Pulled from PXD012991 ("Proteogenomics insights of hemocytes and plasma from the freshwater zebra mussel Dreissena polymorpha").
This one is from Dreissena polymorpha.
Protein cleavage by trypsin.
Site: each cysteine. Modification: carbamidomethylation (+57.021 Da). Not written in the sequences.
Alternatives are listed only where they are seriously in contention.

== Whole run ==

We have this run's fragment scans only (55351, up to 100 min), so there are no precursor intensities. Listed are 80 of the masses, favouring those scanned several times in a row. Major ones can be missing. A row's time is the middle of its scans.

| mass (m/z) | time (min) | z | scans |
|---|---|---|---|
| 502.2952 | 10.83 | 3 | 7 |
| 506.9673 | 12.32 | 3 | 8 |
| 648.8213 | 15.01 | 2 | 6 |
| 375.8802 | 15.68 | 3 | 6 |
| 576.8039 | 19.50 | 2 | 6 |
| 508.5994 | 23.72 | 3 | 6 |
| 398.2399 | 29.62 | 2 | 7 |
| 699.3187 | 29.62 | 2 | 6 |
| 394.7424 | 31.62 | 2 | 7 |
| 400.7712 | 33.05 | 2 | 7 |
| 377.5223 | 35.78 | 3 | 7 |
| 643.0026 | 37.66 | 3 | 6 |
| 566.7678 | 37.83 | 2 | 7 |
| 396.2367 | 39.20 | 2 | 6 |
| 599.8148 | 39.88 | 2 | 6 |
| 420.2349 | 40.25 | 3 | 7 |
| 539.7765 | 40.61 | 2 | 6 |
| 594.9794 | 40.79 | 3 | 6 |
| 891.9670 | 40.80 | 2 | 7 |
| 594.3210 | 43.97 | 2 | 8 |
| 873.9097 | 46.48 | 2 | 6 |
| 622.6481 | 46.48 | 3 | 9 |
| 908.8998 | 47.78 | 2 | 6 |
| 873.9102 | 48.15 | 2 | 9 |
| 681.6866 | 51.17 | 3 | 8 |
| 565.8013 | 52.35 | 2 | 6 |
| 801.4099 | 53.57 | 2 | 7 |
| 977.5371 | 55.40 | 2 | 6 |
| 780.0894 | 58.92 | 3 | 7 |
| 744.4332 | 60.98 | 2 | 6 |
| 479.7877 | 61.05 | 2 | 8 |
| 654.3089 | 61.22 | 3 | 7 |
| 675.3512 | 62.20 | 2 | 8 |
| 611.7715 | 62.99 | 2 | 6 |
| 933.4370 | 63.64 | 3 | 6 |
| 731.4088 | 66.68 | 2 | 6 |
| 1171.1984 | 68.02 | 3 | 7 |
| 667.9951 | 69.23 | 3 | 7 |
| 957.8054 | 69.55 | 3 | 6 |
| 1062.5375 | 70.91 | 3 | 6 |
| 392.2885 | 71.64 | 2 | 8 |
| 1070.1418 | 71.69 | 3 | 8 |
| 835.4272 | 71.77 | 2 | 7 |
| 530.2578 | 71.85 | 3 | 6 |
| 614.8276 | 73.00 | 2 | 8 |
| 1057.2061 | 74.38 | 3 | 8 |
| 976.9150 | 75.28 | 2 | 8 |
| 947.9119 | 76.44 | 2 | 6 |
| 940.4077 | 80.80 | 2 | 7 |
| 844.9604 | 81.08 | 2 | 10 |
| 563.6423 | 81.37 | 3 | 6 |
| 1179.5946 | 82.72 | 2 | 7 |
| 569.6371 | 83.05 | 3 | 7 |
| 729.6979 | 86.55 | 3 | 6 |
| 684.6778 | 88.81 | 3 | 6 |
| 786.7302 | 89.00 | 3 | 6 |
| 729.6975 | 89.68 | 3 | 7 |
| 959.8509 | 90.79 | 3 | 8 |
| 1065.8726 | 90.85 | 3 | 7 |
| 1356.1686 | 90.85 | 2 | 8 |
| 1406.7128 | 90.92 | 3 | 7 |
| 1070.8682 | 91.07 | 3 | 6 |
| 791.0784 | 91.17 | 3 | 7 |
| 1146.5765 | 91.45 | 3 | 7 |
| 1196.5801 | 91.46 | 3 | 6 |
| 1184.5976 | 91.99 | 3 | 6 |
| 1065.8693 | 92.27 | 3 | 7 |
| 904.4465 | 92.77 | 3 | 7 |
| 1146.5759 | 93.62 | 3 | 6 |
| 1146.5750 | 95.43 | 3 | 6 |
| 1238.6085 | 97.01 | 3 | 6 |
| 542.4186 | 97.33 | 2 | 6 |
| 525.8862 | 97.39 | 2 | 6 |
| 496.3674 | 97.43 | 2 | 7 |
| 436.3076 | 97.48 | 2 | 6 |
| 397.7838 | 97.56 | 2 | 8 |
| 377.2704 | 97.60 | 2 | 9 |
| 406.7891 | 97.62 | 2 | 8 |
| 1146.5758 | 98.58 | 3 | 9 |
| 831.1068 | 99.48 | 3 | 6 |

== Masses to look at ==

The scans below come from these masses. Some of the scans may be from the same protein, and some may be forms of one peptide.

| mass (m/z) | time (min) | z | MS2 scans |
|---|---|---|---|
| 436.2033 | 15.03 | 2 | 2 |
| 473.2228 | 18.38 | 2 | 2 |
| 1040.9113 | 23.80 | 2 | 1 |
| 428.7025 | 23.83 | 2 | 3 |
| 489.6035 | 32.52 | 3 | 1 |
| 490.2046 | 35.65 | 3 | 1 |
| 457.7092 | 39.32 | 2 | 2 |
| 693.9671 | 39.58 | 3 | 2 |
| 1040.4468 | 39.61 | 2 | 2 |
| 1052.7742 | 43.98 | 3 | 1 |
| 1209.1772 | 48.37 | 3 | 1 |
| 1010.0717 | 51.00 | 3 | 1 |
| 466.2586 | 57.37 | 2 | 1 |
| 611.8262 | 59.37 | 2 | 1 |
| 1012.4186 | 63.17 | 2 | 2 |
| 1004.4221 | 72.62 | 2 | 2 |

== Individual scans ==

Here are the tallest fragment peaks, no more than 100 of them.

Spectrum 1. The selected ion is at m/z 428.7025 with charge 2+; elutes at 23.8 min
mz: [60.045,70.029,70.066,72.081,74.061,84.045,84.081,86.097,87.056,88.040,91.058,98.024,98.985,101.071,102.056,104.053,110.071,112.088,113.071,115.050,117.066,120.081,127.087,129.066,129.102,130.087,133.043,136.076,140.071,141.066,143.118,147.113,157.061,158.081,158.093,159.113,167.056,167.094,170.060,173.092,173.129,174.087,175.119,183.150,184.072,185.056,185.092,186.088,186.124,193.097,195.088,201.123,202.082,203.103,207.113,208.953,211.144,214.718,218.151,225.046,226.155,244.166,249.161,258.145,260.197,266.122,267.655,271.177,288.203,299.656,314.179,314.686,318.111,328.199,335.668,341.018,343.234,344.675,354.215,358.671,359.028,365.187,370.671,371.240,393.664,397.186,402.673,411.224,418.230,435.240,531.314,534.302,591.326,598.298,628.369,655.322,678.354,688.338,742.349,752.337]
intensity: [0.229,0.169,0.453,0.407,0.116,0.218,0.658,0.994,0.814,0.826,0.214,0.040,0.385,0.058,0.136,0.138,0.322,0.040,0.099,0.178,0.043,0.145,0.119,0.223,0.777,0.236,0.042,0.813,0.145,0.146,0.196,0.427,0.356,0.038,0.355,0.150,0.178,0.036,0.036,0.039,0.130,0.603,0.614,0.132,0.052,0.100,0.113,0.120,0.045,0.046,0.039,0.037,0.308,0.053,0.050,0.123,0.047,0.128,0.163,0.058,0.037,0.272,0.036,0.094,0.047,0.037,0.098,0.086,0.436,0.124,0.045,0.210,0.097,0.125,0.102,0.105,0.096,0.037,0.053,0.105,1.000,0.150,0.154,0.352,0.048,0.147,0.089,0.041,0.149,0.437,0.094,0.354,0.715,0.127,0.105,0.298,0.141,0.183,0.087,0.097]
Ranking:
1. NSGYM(ox)LR [99%]
Ion assignments: 175.12 is y1, 288.20 is y2, 435.24 is y3, 598.30 is y4, 299.66 is y4++, 655.32 is y5, 742.35 is y6, 202.08 is b2, 158.09 is y1-NH3, 271.18 is y2-NH3, 371.24 is y3-CH4SO, 534.30 is y4-CH4SO, 267.66 is y4-CH4SO++, 591.33 is y5-CH4SO, 678.35 is y6-CH4SO, 184.07 is b2-H2O, 185.06 is b2-NH3, 87.06 is a1, 174.09 is a2, 60.05 is immonium S, 86.10 is immonium L/I, 104.05 is immonium M, 112.09 is immonium R-NH3, 136.08 is immonium Y

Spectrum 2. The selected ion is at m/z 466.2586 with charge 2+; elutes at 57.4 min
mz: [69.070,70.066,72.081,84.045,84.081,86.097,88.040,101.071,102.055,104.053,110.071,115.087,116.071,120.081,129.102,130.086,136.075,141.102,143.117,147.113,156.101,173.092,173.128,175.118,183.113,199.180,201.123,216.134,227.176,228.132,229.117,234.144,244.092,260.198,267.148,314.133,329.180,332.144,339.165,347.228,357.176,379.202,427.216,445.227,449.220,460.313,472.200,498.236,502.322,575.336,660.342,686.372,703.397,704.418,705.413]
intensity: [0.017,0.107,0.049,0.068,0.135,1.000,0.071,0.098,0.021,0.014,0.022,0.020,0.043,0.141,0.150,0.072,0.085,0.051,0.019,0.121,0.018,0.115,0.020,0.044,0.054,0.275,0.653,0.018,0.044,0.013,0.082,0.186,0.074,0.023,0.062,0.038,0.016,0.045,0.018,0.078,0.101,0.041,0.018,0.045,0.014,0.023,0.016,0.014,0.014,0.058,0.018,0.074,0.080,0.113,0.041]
Ranking:
1. DLQDIISK [99%]
Ion assignments: 147.11 is y1, 234.14 is y2, 347.23 is y3, 460.31 is y4, 575.34 is y5, 703.40 is y6, 229.12 is b2, 357.18 is b3, 472.20 is b4, 129.10 is y1-H2O, 130.09 is y1-NH3, 216.13 is y2-H2O, 686.37 is y6-NH3, 339.17 is b3-H2O, 88.04 is a1, 201.12 is a2, 329.18 is a3, 199.18 is internal II-CO, 227.18 is internal II, 244.09 is internal QD, 84.05 is immonium Q-NH3, 84.08 is immonium K-NH3, 86.10 is immonium L/I, 101.07 is immonium Q

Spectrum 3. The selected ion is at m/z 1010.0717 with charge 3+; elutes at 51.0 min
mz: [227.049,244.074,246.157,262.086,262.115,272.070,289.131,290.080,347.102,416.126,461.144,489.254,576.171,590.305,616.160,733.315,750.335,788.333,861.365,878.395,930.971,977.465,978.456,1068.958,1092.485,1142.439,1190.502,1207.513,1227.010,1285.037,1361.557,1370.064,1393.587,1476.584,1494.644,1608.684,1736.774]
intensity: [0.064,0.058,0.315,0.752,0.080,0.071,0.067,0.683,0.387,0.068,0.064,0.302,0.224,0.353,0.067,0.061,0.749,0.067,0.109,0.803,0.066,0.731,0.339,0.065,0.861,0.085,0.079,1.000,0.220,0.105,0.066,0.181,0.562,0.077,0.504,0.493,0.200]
Ranking:
1. CEGNDGGGGAQECKNTWDDVQCTGWAR [99%]
Ion assignments: 246.16 is y2, 489.25 is y4, 590.31 is y5, 750.34 is y6, 878.40 is y7, 977.47 is y8, 1092.49 is y9, 1207.51 is y10, 1393.59 is y11, 1494.64 is y12, 1608.68 is y13, 1736.77 is y14, 1227.01 is y22++, 1370.06 is y25++, 290.08 is b2, 347.10 is b3, 461.14 is b4, 576.17 is b5, 733.32 is y6-NH3, 861.37 is y7-NH3, 1190.50 is y10-NH3, 1068.96 is y17-NH3++, 1361.56 is y25-NH3++, 272.07 is b2-H2O, 616.16 is b6-NH3, 262.09 is a2, 289.13 is internal CK

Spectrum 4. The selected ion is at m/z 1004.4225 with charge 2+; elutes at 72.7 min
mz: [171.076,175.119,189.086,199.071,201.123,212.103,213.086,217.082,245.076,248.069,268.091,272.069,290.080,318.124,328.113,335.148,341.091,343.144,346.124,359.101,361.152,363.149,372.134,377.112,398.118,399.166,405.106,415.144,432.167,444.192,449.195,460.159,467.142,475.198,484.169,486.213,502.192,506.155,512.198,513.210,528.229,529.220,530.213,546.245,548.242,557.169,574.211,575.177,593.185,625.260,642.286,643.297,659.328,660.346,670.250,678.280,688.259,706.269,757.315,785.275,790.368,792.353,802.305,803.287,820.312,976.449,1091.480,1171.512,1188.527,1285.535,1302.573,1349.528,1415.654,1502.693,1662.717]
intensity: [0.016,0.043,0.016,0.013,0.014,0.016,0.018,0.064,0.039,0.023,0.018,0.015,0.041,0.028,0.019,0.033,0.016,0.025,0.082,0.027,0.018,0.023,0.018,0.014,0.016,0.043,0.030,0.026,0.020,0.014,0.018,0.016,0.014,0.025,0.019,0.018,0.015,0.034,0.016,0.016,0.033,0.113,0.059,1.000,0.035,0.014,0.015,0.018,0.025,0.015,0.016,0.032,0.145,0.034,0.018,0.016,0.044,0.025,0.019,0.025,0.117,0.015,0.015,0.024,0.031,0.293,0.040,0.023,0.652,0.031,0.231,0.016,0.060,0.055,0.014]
Ranking:
1. TDECSLNPDWMIPNCR [99%]
Ion assignments: 175.12 is y1, 335.15 is y2, 449.20 is y3, 546.25 is y4, 659.33 is y5, 790.37 is y6, 976.45 is y7, 1091.48 is y8, 1188.53 is y9, 1302.57 is y10, 1415.65 is y11, 1502.69 is y12, 1662.72 is y13, 217.08 is b2, 346.12 is b3, 506.16 is b4, 593.19 is b5, 706.27 is b6, 820.31 is b7, 432.17 is y3-NH3, 529.22 is y4-NH3, 1171.51 is y9-NH3, 1285.54 is y10-NH3, 199.07 is b2-H2O, 328.11 is b3-H2O, 575.18 is b5-H2O, 688.26 is b6-H2O, 802.31 is b7-H2O, 803.29 is b7-NH3, 189.09 is a2, 678.28 is a6, 201.12 is internal SL, 212.10 is internal NP, 213.09 is internal PD, 245.08 is internal DE, 248.07 is internal CS, 272.07 is internal EC-H2O, 290.08 is internal EC, 318.12 is internal WM, 343.14 is internal CSL-H2O, 359.10 is internal ECS-H2O, 361.15 is internal CSL, 372.13 is internal PNC, 377.11 is internal ECS, 399.17 is internal PDW, 405.11 is internal DEC, 475.20 is internal CSLN, 513.21 is internal NPDW

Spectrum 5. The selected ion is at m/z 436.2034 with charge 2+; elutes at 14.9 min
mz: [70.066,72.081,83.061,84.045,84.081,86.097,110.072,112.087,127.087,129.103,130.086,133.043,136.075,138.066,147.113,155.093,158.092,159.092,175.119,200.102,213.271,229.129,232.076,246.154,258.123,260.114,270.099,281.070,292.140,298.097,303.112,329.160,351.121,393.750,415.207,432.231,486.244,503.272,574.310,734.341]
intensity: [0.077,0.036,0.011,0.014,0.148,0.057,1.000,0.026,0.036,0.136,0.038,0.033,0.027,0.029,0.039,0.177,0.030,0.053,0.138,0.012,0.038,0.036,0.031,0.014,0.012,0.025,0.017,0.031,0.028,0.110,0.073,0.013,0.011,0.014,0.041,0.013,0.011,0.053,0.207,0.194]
Ranking:
1. HCAAWAR [99%]
Ion assignments: 175.12 is y1, 246.15 is y2, 432.23 is y3, 503.27 is y4, 574.31 is y5, 734.34 is y6, 298.10 is b2, 158.09 is y1-NH3, 229.13 is y2-NH3, 415.21 is y3-NH3, 486.24 is y4-NH3, 351.12 is b3-H2O, 270.10 is a2, 232.08 is internal CA, 258.12 is internal AW, 303.11 is internal CAA, 329.16 is internal AAW, 110.07 is immonium H, 112.09 is immonium R-NH3, 133.04 is immonium C(cam), 159.09 is immonium W

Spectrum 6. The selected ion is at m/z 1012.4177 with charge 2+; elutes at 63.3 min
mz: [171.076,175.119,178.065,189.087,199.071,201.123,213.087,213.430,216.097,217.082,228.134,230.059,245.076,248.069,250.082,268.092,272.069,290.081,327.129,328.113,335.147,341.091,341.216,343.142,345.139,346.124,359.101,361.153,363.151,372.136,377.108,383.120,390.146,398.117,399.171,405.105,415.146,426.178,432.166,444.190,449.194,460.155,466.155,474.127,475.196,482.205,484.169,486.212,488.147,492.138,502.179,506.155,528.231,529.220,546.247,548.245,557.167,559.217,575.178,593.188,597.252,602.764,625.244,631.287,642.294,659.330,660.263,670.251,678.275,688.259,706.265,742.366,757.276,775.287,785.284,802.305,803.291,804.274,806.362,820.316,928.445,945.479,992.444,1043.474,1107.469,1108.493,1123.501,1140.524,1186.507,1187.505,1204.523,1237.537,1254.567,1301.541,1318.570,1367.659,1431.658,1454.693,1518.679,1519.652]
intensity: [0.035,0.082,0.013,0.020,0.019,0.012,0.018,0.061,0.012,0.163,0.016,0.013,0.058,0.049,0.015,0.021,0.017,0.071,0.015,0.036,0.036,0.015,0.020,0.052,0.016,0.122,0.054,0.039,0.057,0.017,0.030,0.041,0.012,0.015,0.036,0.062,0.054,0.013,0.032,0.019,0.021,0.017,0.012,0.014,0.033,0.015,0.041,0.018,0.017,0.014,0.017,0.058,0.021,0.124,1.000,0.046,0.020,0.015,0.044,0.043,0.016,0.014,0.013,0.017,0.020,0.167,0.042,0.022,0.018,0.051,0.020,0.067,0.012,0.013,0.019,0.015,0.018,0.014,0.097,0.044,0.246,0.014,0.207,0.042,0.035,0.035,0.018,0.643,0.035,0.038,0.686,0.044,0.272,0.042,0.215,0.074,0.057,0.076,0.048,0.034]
Against scan 4, the neutral mass is about 15.99 Da heavier. Shared peaks include scan 4's b5, b6, b7, y1, y2, y3, y4 and y5. Shifted by that mass: scan 4's y6 to 806.36, y7 to 992.44, y8 to 1107.47, y9 to 1204.52, y10 to 1318.57.
Ranking:
1. TDECSLNPDWM(ox)IPNCR [99%]
Ion assignments: 175.12 is y1, 335.15 is y2, 449.19 is y3, 546.25 is y4, 659.33 is y5, 806.36 is y6, 992.44 is y7, 1107.47 is y8, 1204.52 is y9, 602.76 is y9++, 1318.57 is y10, 1431.66 is y11, 1518.68 is y12, 217.08 is b2, 346.12 is b3, 506.16 is b4, 593.19 is b5, 706.27 is b6, 820.32 is b7, 432.17 is y3-NH3, 528.23 is y4-H2O, 529.22 is y4-NH3, 642.29 is y5-NH3, 742.37 is y6-CH4SO, 928.45 is y7-CH4SO, 1043.47 is y8-CH4SO, 1140.52 is y9-CH4SO, 1186.51 is y9-H2O, 1187.51 is y9-NH3, 1254.57 is y10-CH4SO, 1301.54 is y10-NH3, 1367.66 is y11-CH4SO, 1454.69 is y12-CH4SO, 199.07 is b2-H2O, 328.11 is b3-H2O, 488.15 is b4-H2O, 575.18 is b5-H2O, 688.26 is b6-H2O, 802.31 is b7-H2O, 803.29 is b7-NH3, 189.09 is a2, 678.28 is a6, 201.12 is internal SL, 213.09 is internal PD, 228.13 is internal LN, 230.06 is internal CS-H2O, 245.08 is internal DE, 248.07 is internal CS, 272.07 is internal EC-H2O, 290.08 is internal EC, 327.13 is internal NPD, 343.14 is internal CSL-H2O, 361.15 is internal CSL, 372.14 is internal PNC, 405.11 is internal DEC, 475.20 is internal CSLN, 492.14 is internal DECS

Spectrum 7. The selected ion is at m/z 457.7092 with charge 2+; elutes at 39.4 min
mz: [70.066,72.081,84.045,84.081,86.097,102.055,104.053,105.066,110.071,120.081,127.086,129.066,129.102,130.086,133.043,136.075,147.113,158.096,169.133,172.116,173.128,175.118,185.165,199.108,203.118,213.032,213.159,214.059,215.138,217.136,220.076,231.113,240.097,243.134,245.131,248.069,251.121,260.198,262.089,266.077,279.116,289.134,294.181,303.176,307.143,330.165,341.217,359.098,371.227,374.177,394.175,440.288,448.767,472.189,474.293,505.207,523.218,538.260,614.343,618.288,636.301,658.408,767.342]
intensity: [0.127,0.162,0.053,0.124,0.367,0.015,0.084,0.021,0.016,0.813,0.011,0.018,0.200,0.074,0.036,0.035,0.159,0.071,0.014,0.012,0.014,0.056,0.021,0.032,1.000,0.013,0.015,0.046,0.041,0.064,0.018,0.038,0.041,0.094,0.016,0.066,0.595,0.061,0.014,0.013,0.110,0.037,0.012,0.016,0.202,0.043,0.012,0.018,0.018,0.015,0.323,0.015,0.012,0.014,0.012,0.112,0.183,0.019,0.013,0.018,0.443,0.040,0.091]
Ranking:
1. FMLESCK [99%]
Ion assignments: 147.11 is y1, 307.14 is y2, 394.18 is y3, 523.22 is y4, 636.30 is y5, 767.34 is y6, 279.12 is b2, 129.10 is y1-H2O, 130.09 is y1-NH3, 289.13 is y2-H2O, 505.21 is y4-H2O, 618.29 is y5-H2O, 251.12 is a2, 215.14 is internal LE-CO, 217.14 is internal ML-CO, 220.08 is internal SC-CO, 243.13 is internal LE, 245.13 is internal ML, 248.07 is internal SC, 330.17 is internal LES, 84.05 is immonium E-H2O, 84.08 is immonium K-NH3, 86.10 is immonium L/I, 102.06 is immonium E, 104.05 is immonium M, 120.08 is immonium F, 133.04 is immonium C(cam)

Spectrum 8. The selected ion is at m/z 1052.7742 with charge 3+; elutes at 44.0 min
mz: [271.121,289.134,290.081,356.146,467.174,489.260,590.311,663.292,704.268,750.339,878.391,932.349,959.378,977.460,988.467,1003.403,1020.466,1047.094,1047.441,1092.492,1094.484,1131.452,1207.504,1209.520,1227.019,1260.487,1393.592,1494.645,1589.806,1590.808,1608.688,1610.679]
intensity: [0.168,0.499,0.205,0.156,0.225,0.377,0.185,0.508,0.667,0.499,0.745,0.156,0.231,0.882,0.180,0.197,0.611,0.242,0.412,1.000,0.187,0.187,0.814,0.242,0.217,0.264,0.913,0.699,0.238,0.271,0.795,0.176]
Relative to scan 3, this peptide measures about 128.11 Da heavier. Shared peaks include that scan's y7, y8, y9, y10, y11, y12, y13 and y22++. Moved by the same mass: that scan's b5 to 704.27 (b6 here).
Ranking:
1. KCEGNDGGGGAQECKNTWDDVQCTGWAR [99%]
Ion assignments: 489.26 is y4, 590.31 is y5, 750.34 is y6, 878.39 is y7, 977.46 is y8, 1092.49 is y9, 1207.50 is y10, 1393.59 is y11, 1494.65 is y12, 1608.69 is y13, 1227.02 is y22++, 289.13 is b2, 704.27 is b6, 932.35 is b10, 1003.40 is b11, 1131.45 is b12, 1260.49 is b13, 271.12 is b2-H2O, 1047.09 is p-NH3+++, 290.08 is internal CE

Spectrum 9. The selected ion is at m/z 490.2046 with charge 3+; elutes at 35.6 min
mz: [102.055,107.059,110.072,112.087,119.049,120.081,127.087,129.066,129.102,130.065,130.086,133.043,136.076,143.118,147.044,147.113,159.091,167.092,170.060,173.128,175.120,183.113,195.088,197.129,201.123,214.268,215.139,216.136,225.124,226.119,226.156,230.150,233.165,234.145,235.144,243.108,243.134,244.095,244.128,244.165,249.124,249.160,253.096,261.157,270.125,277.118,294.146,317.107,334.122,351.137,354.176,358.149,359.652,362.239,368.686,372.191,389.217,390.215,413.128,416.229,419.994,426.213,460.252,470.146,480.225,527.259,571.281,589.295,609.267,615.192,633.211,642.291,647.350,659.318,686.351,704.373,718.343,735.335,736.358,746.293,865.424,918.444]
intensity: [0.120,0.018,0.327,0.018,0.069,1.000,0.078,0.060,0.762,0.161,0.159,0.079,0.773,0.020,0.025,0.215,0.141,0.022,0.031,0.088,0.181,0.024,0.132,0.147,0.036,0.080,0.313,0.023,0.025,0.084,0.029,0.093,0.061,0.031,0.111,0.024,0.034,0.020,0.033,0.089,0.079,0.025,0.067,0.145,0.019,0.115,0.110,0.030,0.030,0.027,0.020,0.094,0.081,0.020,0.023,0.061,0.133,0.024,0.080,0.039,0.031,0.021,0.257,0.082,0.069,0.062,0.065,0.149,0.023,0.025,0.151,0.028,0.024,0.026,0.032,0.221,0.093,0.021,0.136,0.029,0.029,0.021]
Ranking:
1. YGHCDLNEWM(ox)K [99%]
Ion assignments: 147.11 is y1, 294.15 is y2, 480.23 is y3, 609.27 is y4, 358.15 is b3, 633.21 is b5, 317.11 is b5++, 746.29 is b6, 129.10 is y1-H2O, 130.09 is y1-NH3, 230.15 is y2-CH4SO, 277.12 is y2-NH3, 416.23 is y3-CH4SO, 615.19 is b5-H2O, 470.15 is internal GHCD, 102.06 is immonium E, 110.07 is immonium H, 133.04 is immonium C(cam), 136.08 is immonium Y, 159.09 is immonium W
Probable second peptide in the scan: ELFEAGANK (2+, m/z 489.75): 243.13 is b2, 261.16 is y2, 460.25 is y5, 589.30 is y6, 718.34 is b7, 736.36 is y7

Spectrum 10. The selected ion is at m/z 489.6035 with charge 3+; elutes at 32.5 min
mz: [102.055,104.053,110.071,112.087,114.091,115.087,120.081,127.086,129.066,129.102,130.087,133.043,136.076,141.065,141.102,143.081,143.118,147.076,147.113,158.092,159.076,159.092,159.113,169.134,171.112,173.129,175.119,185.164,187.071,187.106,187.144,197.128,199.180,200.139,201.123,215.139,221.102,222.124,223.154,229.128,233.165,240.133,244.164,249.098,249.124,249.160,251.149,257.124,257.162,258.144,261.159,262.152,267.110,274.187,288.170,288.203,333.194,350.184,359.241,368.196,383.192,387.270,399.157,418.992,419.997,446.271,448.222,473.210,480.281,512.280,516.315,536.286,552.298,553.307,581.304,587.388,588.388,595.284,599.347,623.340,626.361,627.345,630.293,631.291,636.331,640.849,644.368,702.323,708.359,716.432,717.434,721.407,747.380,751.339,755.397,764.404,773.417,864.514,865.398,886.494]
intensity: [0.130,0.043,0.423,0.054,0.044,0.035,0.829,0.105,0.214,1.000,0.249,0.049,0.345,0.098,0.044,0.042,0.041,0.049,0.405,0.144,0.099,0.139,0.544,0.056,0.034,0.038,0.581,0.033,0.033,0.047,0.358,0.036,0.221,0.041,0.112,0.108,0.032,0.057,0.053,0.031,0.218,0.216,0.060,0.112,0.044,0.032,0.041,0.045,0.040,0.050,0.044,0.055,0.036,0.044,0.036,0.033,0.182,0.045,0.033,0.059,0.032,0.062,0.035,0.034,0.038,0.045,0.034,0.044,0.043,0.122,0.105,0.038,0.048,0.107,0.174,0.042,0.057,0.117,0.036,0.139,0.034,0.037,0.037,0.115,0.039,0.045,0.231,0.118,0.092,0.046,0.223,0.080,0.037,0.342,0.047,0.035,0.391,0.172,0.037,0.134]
Ranking:
1. SVKEHIEQEIVR [99%]
Ion assignments: 175.12 is y1, 274.19 is y2, 387.27 is y3, 516.32 is y4, 644.37 is y5, 773.42 is y6, 886.49 is y7, 512.28 is y8++, 640.85 is y10++, 187.11 is b2, 581.30 is b5, 158.09 is y1-NH3, 257.16 is y2-NH3, 626.36 is y5-H2O, 627.35 is y5-NH3, 755.40 is y6-H2O, 159.11 is a2, 553.31 is a5, 102.06 is immonium E, 110.07 is immonium H, 112.09 is immonium R-NH3

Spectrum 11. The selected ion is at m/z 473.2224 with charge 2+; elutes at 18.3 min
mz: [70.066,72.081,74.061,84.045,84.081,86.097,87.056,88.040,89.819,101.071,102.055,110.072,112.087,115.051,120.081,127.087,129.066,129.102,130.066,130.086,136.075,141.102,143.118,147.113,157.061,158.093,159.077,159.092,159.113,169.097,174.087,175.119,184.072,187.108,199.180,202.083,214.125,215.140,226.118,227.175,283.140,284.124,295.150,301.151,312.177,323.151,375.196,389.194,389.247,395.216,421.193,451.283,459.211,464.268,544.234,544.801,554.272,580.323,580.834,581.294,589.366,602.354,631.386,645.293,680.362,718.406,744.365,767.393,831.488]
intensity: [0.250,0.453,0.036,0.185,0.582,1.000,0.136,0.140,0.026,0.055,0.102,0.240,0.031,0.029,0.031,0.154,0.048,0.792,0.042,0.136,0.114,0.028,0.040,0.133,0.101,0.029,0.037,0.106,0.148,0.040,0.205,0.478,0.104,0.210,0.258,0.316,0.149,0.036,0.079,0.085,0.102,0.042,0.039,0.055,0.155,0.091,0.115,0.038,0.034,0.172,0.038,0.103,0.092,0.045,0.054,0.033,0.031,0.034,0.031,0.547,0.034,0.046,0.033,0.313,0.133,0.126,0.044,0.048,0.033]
Ranking:
1. NSVWM(ox)HR [99%]
Ion assignments: 175.12 is y1, 312.18 is y2, 459.21 is y3, 645.29 is y4, 323.15 is y4++, 744.37 is y5, 202.08 is b2, 301.15 is b3, 158.09 is y1-NH3, 295.15 is y2-NH3, 395.22 is y3-CH4SO, 581.29 is y4-CH4SO, 680.36 is y5-CH4SO, 767.39 is y6-CH4SO, 184.07 is b2-H2O, 283.14 is b3-H2O, 284.12 is b3-NH3, 87.06 is a1, 174.09 is a2, 72.08 is immonium V, 110.07 is immonium H, 112.09 is immonium R-NH3, 159.09 is immonium W

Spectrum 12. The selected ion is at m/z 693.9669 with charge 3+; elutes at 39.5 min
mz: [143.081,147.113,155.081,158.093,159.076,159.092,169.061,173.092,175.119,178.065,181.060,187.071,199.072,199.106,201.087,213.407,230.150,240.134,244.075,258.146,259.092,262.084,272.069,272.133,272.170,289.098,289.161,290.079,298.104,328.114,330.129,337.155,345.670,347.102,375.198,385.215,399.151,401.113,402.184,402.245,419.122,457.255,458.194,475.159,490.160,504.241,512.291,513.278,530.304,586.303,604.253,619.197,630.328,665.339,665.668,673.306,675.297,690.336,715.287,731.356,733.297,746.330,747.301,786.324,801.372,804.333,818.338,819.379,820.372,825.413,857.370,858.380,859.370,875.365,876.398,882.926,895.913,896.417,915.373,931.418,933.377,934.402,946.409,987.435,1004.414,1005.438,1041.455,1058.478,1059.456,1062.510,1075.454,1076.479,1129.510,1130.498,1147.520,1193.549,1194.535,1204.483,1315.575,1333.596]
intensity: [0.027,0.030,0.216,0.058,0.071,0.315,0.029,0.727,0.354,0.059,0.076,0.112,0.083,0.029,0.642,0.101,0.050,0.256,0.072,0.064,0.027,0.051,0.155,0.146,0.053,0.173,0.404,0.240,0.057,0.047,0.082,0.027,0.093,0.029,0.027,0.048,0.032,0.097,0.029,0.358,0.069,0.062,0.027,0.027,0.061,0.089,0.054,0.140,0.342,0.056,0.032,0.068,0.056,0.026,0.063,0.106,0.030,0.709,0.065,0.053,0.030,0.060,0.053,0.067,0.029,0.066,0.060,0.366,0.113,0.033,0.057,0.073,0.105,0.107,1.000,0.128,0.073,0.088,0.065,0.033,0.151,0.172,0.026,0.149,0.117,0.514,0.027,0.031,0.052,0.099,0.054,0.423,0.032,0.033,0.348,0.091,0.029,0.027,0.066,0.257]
Ranking:
1. AEECEKWAAEGECQINR [99%]
Ion assignments: 175.12 is y1, 289.16 is y2, 402.25 is y3, 530.30 is y4, 690.34 is y5, 345.67 is y5++, 819.38 is y6, 876.40 is y7, 1005.44 is y8, 1076.48 is y9, 1147.52 is y10, 1333.60 is y11, 731.36 is y12++, 201.09 is b2, 330.13 is b3, 490.16 is b4, 619.20 is b5, 747.30 is b6, 933.38 is b7, 1004.41 is b8, 1075.45 is b9, 1204.48 is b10, 158.09 is y1-NH3, 272.13 is y2-NH3, 385.22 is y3-NH3, 512.29 is y4-H2O, 513.28 is y4-NH3, 673.31 is y5-NH3, 337.16 is y5-NH3++, 801.37 is y6-H2O, 858.38 is y7-H2O, 859.37 is y7-NH3, 987.44 is y8-H2O, 1058.48 is y9-H2O, 1059.46 is y9-NH3, 1129.51 is y10-H2O, 1130.50 is y10-NH3, 1315.58 is y11-H2O, 915.37 is b7-H2O, 458.19 is b7-H2O++, 173.09 is a2, 143.08 is internal AA, 159.08 is internal EG-CO, 169.06 is internal EG-H2O, 187.07 is internal EG, 230.15 is internal EK-CO, 240.13 is internal EK-H2O, 258.15 is internal EK, 259.09 is internal EE, 262.08 is internal EC-CO, 272.07 is internal EC-H2O, 289.10 is internal CQ, 290.08 is internal EC, 347.10 is internal GEC, 401.11 is internal EEC-H2O, 419.12 is internal EEC, 457.26 is internal KWAA, 475.16 is internal GECQ, 604.25 is internal CEKW, 159.09 is immonium W

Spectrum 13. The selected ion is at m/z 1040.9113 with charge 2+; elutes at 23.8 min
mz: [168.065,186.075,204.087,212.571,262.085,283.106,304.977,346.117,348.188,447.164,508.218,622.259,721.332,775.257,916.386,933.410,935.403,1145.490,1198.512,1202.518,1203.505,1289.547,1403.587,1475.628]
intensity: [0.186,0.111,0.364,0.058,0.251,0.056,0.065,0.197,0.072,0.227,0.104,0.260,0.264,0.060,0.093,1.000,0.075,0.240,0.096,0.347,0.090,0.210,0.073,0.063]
Ranking:
1. TCNACANSGPDPDVNCSNK [99%]
Ion assignments: 348.19 is y3, 508.22 is y4, 622.26 is y5, 721.33 is y6, 933.41 is y8, 1145.49 is y10, 1202.52 is y11, 1289.55 is y12, 1403.59 is y13, 262.09 is b2, 447.16 is b4, 916.39 is y8-NH3, 775.26 is b7-NH3, 346.12 is internal CNA

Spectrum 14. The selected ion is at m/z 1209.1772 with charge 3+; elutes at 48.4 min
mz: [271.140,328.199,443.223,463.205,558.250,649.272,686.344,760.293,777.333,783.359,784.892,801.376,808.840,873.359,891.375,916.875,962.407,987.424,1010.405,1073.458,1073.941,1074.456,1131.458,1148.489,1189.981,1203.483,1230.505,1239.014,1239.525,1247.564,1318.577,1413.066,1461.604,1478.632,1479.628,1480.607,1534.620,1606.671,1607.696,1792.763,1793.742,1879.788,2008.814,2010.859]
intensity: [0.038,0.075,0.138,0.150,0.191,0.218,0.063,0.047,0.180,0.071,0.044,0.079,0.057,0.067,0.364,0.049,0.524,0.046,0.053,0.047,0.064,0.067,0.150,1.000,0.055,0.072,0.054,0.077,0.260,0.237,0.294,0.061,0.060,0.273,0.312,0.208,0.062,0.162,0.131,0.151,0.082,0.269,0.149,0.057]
Ranking:
1. AKQDDKDGECFNAHESWQCAVWANQGECQR selected as M+1 [99%]
Ion assignments: 463.21 is y3, 649.27 is y5, 777.33 is y6, 891.38 is y7, 962.41 is y8, 1148.49 is y9, 1247.56 is y10, 1318.58 is y11, 1478.63 is y12, 1606.67 is y13, 1792.76 is y14, 1879.79 is y15, 2008.81 is y16, 1073.46 is y17++, 1239.53 is y20++, 328.20 is b3, 443.22 is b4, 558.25 is b5, 686.34 is b6, 801.38 is b7, 987.42 is b9, 1479.63 is b13, 808.84 is b14++, 873.36 is b15++, 916.88 is b16++, 1073.94 is b18++, 1239.01 is b21++, 760.29 is y6-NH3, 1131.46 is y9-NH3, 783.36 is b7-H2O, 1461.60 is b13-H2O, 1230.51 is b21-NH3++

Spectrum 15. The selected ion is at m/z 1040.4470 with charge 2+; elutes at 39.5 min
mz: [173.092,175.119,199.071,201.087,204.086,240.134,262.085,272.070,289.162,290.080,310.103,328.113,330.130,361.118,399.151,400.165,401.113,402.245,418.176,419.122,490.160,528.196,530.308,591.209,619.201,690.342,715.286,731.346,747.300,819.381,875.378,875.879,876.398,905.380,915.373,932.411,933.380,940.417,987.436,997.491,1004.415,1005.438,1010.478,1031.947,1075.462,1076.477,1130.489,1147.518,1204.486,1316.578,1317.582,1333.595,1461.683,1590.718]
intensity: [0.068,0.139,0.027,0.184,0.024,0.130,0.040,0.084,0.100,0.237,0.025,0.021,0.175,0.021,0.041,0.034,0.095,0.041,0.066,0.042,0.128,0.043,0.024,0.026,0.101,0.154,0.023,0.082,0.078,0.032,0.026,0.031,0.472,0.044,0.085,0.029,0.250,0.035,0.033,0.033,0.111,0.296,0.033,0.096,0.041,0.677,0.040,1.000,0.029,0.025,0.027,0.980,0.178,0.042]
Same neutral mass as scan 12, in a different charge state and at about the same time. Shared peaks include that scan's y5, y6, y7, y8, y9, y10, y11 and y12++.
Ranking:
1. AEECEKWAAEGECQINR [99%]
Ion assignments: 175.12 is y1, 289.16 is y2, 402.25 is y3, 530.31 is y4, 690.34 is y5, 819.38 is y6, 876.40 is y7, 1005.44 is y8, 1076.48 is y9, 1147.52 is y10, 1333.60 is y11, 1461.68 is y12, 731.35 is y12++, 1590.72 is y13, 875.88 is y14++, 940.42 is y15++, 201.09 is b2, 330.13 is b3, 490.16 is b4, 619.20 is b5, 747.30 is b6, 933.38 is b7, 1004.42 is b8, 1075.46 is b9, 1204.49 is b10, 987.44 is y8-H2O, 1130.49 is y10-NH3, 1316.58 is y11-NH3, 915.37 is b7-H2O, 173.09 is a2, 591.21 is a5, 905.38 is a7, 1031.95 is p-NH3++, 262.09 is internal EC-CO, 272.07 is internal EC-H2O, 290.08 is internal EC, 400.17 is internal CEK-H2O, 401.11 is internal EEC-H2O, 418.18 is internal CEK, 419.12 is internal EEC, 1317.58 is y11-NH3 isotope

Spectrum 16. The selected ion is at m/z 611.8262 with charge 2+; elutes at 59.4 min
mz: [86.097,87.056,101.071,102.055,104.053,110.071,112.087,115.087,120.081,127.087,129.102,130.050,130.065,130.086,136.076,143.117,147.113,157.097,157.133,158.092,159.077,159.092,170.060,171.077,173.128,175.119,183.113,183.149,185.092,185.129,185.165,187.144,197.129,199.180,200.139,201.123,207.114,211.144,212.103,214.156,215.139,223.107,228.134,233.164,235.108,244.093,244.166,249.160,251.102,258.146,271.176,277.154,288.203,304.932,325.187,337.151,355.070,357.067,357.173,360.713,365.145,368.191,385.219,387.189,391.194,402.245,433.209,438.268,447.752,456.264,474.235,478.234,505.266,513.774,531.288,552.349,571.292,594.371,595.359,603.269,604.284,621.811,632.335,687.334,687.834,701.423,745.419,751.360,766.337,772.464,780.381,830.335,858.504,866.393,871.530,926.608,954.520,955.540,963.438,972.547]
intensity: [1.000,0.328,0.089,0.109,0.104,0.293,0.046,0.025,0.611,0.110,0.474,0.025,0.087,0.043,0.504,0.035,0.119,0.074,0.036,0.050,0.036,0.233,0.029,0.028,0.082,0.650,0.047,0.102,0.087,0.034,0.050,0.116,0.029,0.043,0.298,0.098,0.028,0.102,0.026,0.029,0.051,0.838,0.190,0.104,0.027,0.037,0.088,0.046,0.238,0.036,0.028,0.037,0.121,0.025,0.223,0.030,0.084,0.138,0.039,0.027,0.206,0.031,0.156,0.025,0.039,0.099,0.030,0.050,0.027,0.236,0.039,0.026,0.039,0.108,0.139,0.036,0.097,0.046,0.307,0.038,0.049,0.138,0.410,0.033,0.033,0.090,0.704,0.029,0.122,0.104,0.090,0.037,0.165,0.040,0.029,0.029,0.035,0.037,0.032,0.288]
Ranking:
1. SYNILTENLR [99%]
Ion assignments: 175.12 is y1, 288.20 is y2, 402.25 is y3, 531.29 is y4, 632.34 is y5, 745.42 is y6, 858.50 is y7, 972.55 is y8, 251.10 is b2, 365.15 is b3, 478.23 is b4, 158.09 is y1-NH3, 271.18 is y2-NH3, 385.22 is y3-NH3, 223.11 is a2, 337.15 is a3, 187.14 is internal LT-CO, 197.13 is internal LT-H2O, 200.14 is internal NI-CO, 215.14 is internal LT, 228.13 is internal NI, 244.09 is internal EN, 391.19 is internal YNI, 86.10 is immonium L/I, 87.06 is immonium N, 102.06 is immonium E, 112.09 is immonium R-NH3, 136.08 is immonium Y

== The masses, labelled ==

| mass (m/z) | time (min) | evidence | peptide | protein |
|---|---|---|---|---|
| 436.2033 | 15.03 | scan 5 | HCAAWAR | Metalloendopeptidase (A0A9D4FVU7) |
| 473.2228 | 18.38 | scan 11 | NSVWM(ox)HR | Metalloendopeptidase (A0A9D4FVU7) |
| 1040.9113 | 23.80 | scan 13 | TCNACANSGPDPDVNCSNK | Metalloendopeptidase (A0A9D4FVU7) |
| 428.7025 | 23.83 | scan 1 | NSGYM(ox)LR | Metalloendopeptidase (A0A9D4FVU7) |
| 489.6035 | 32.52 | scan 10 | SVKEHIEQEIVR | a variant or close relative of non-specific serine/threonine protein kinase (A0A9D4MA99) |
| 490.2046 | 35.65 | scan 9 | YGHCDLNEWM(ox)K | Metalloendopeptidase (A0A9D4FVU7) |
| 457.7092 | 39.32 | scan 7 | FMLESCK | Metalloendopeptidase (A0A9D4FVU7) |
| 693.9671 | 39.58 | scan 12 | AEECEKWAAEGECQINR | Metalloendopeptidase (A0A9D4FVU7) |
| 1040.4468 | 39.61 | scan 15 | AEECEKWAAEGECQINR | Metalloendopeptidase (A0A9D4FVU7) |
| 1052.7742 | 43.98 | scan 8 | KCEGNDGGGGAQECKNTWDDVQCTGWAR | Metalloendopeptidase (A0A9D4FVU7) |
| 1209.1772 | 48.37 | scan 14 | AKQDDKDGECFNAHESWQCAVWANQGECQR selected as M+1 | Metalloendopeptidase (A0A9D4FVU7) |
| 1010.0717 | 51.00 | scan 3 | CEGNDGGGGAQECKNTWDDVQCTGWAR | Metalloendopeptidase (A0A9D4FVU7) |
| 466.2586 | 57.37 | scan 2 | DLQDIISK | non-specific serine/threonine protein kinase (A0A9D4MA99) |
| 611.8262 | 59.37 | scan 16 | SYNILTENLR | non-specific serine/threonine protein kinase (A0A9D4MA99) |
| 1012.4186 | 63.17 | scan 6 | TDECSLNPDWM(ox)IPNCR | Metalloendopeptidase (A0A9D4FVU7) |
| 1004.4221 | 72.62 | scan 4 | TDECSLNPDWMIPNCR | Metalloendopeptidase (A0A9D4FVU7) |

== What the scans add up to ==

- Scans 1, 3, 4, 5, 6, 7, 8, 9, 11, 12, 13, 14 and 15: 11 peptides of Metalloendopeptidase (DPMN_132826, A0A9D4FVU7). These scans cover residues 355-384, 388-394, 442-460, 464-480, 528-543, 548-575, 582-588, 639-649, 689-695 and 743-749 of its 758 residues.
- Scans 2, 10 and 16: 3 peptides of non-specific serine/threonine protein kinase (DPMN_036202, A0A9D4MA99) or of its close relatives.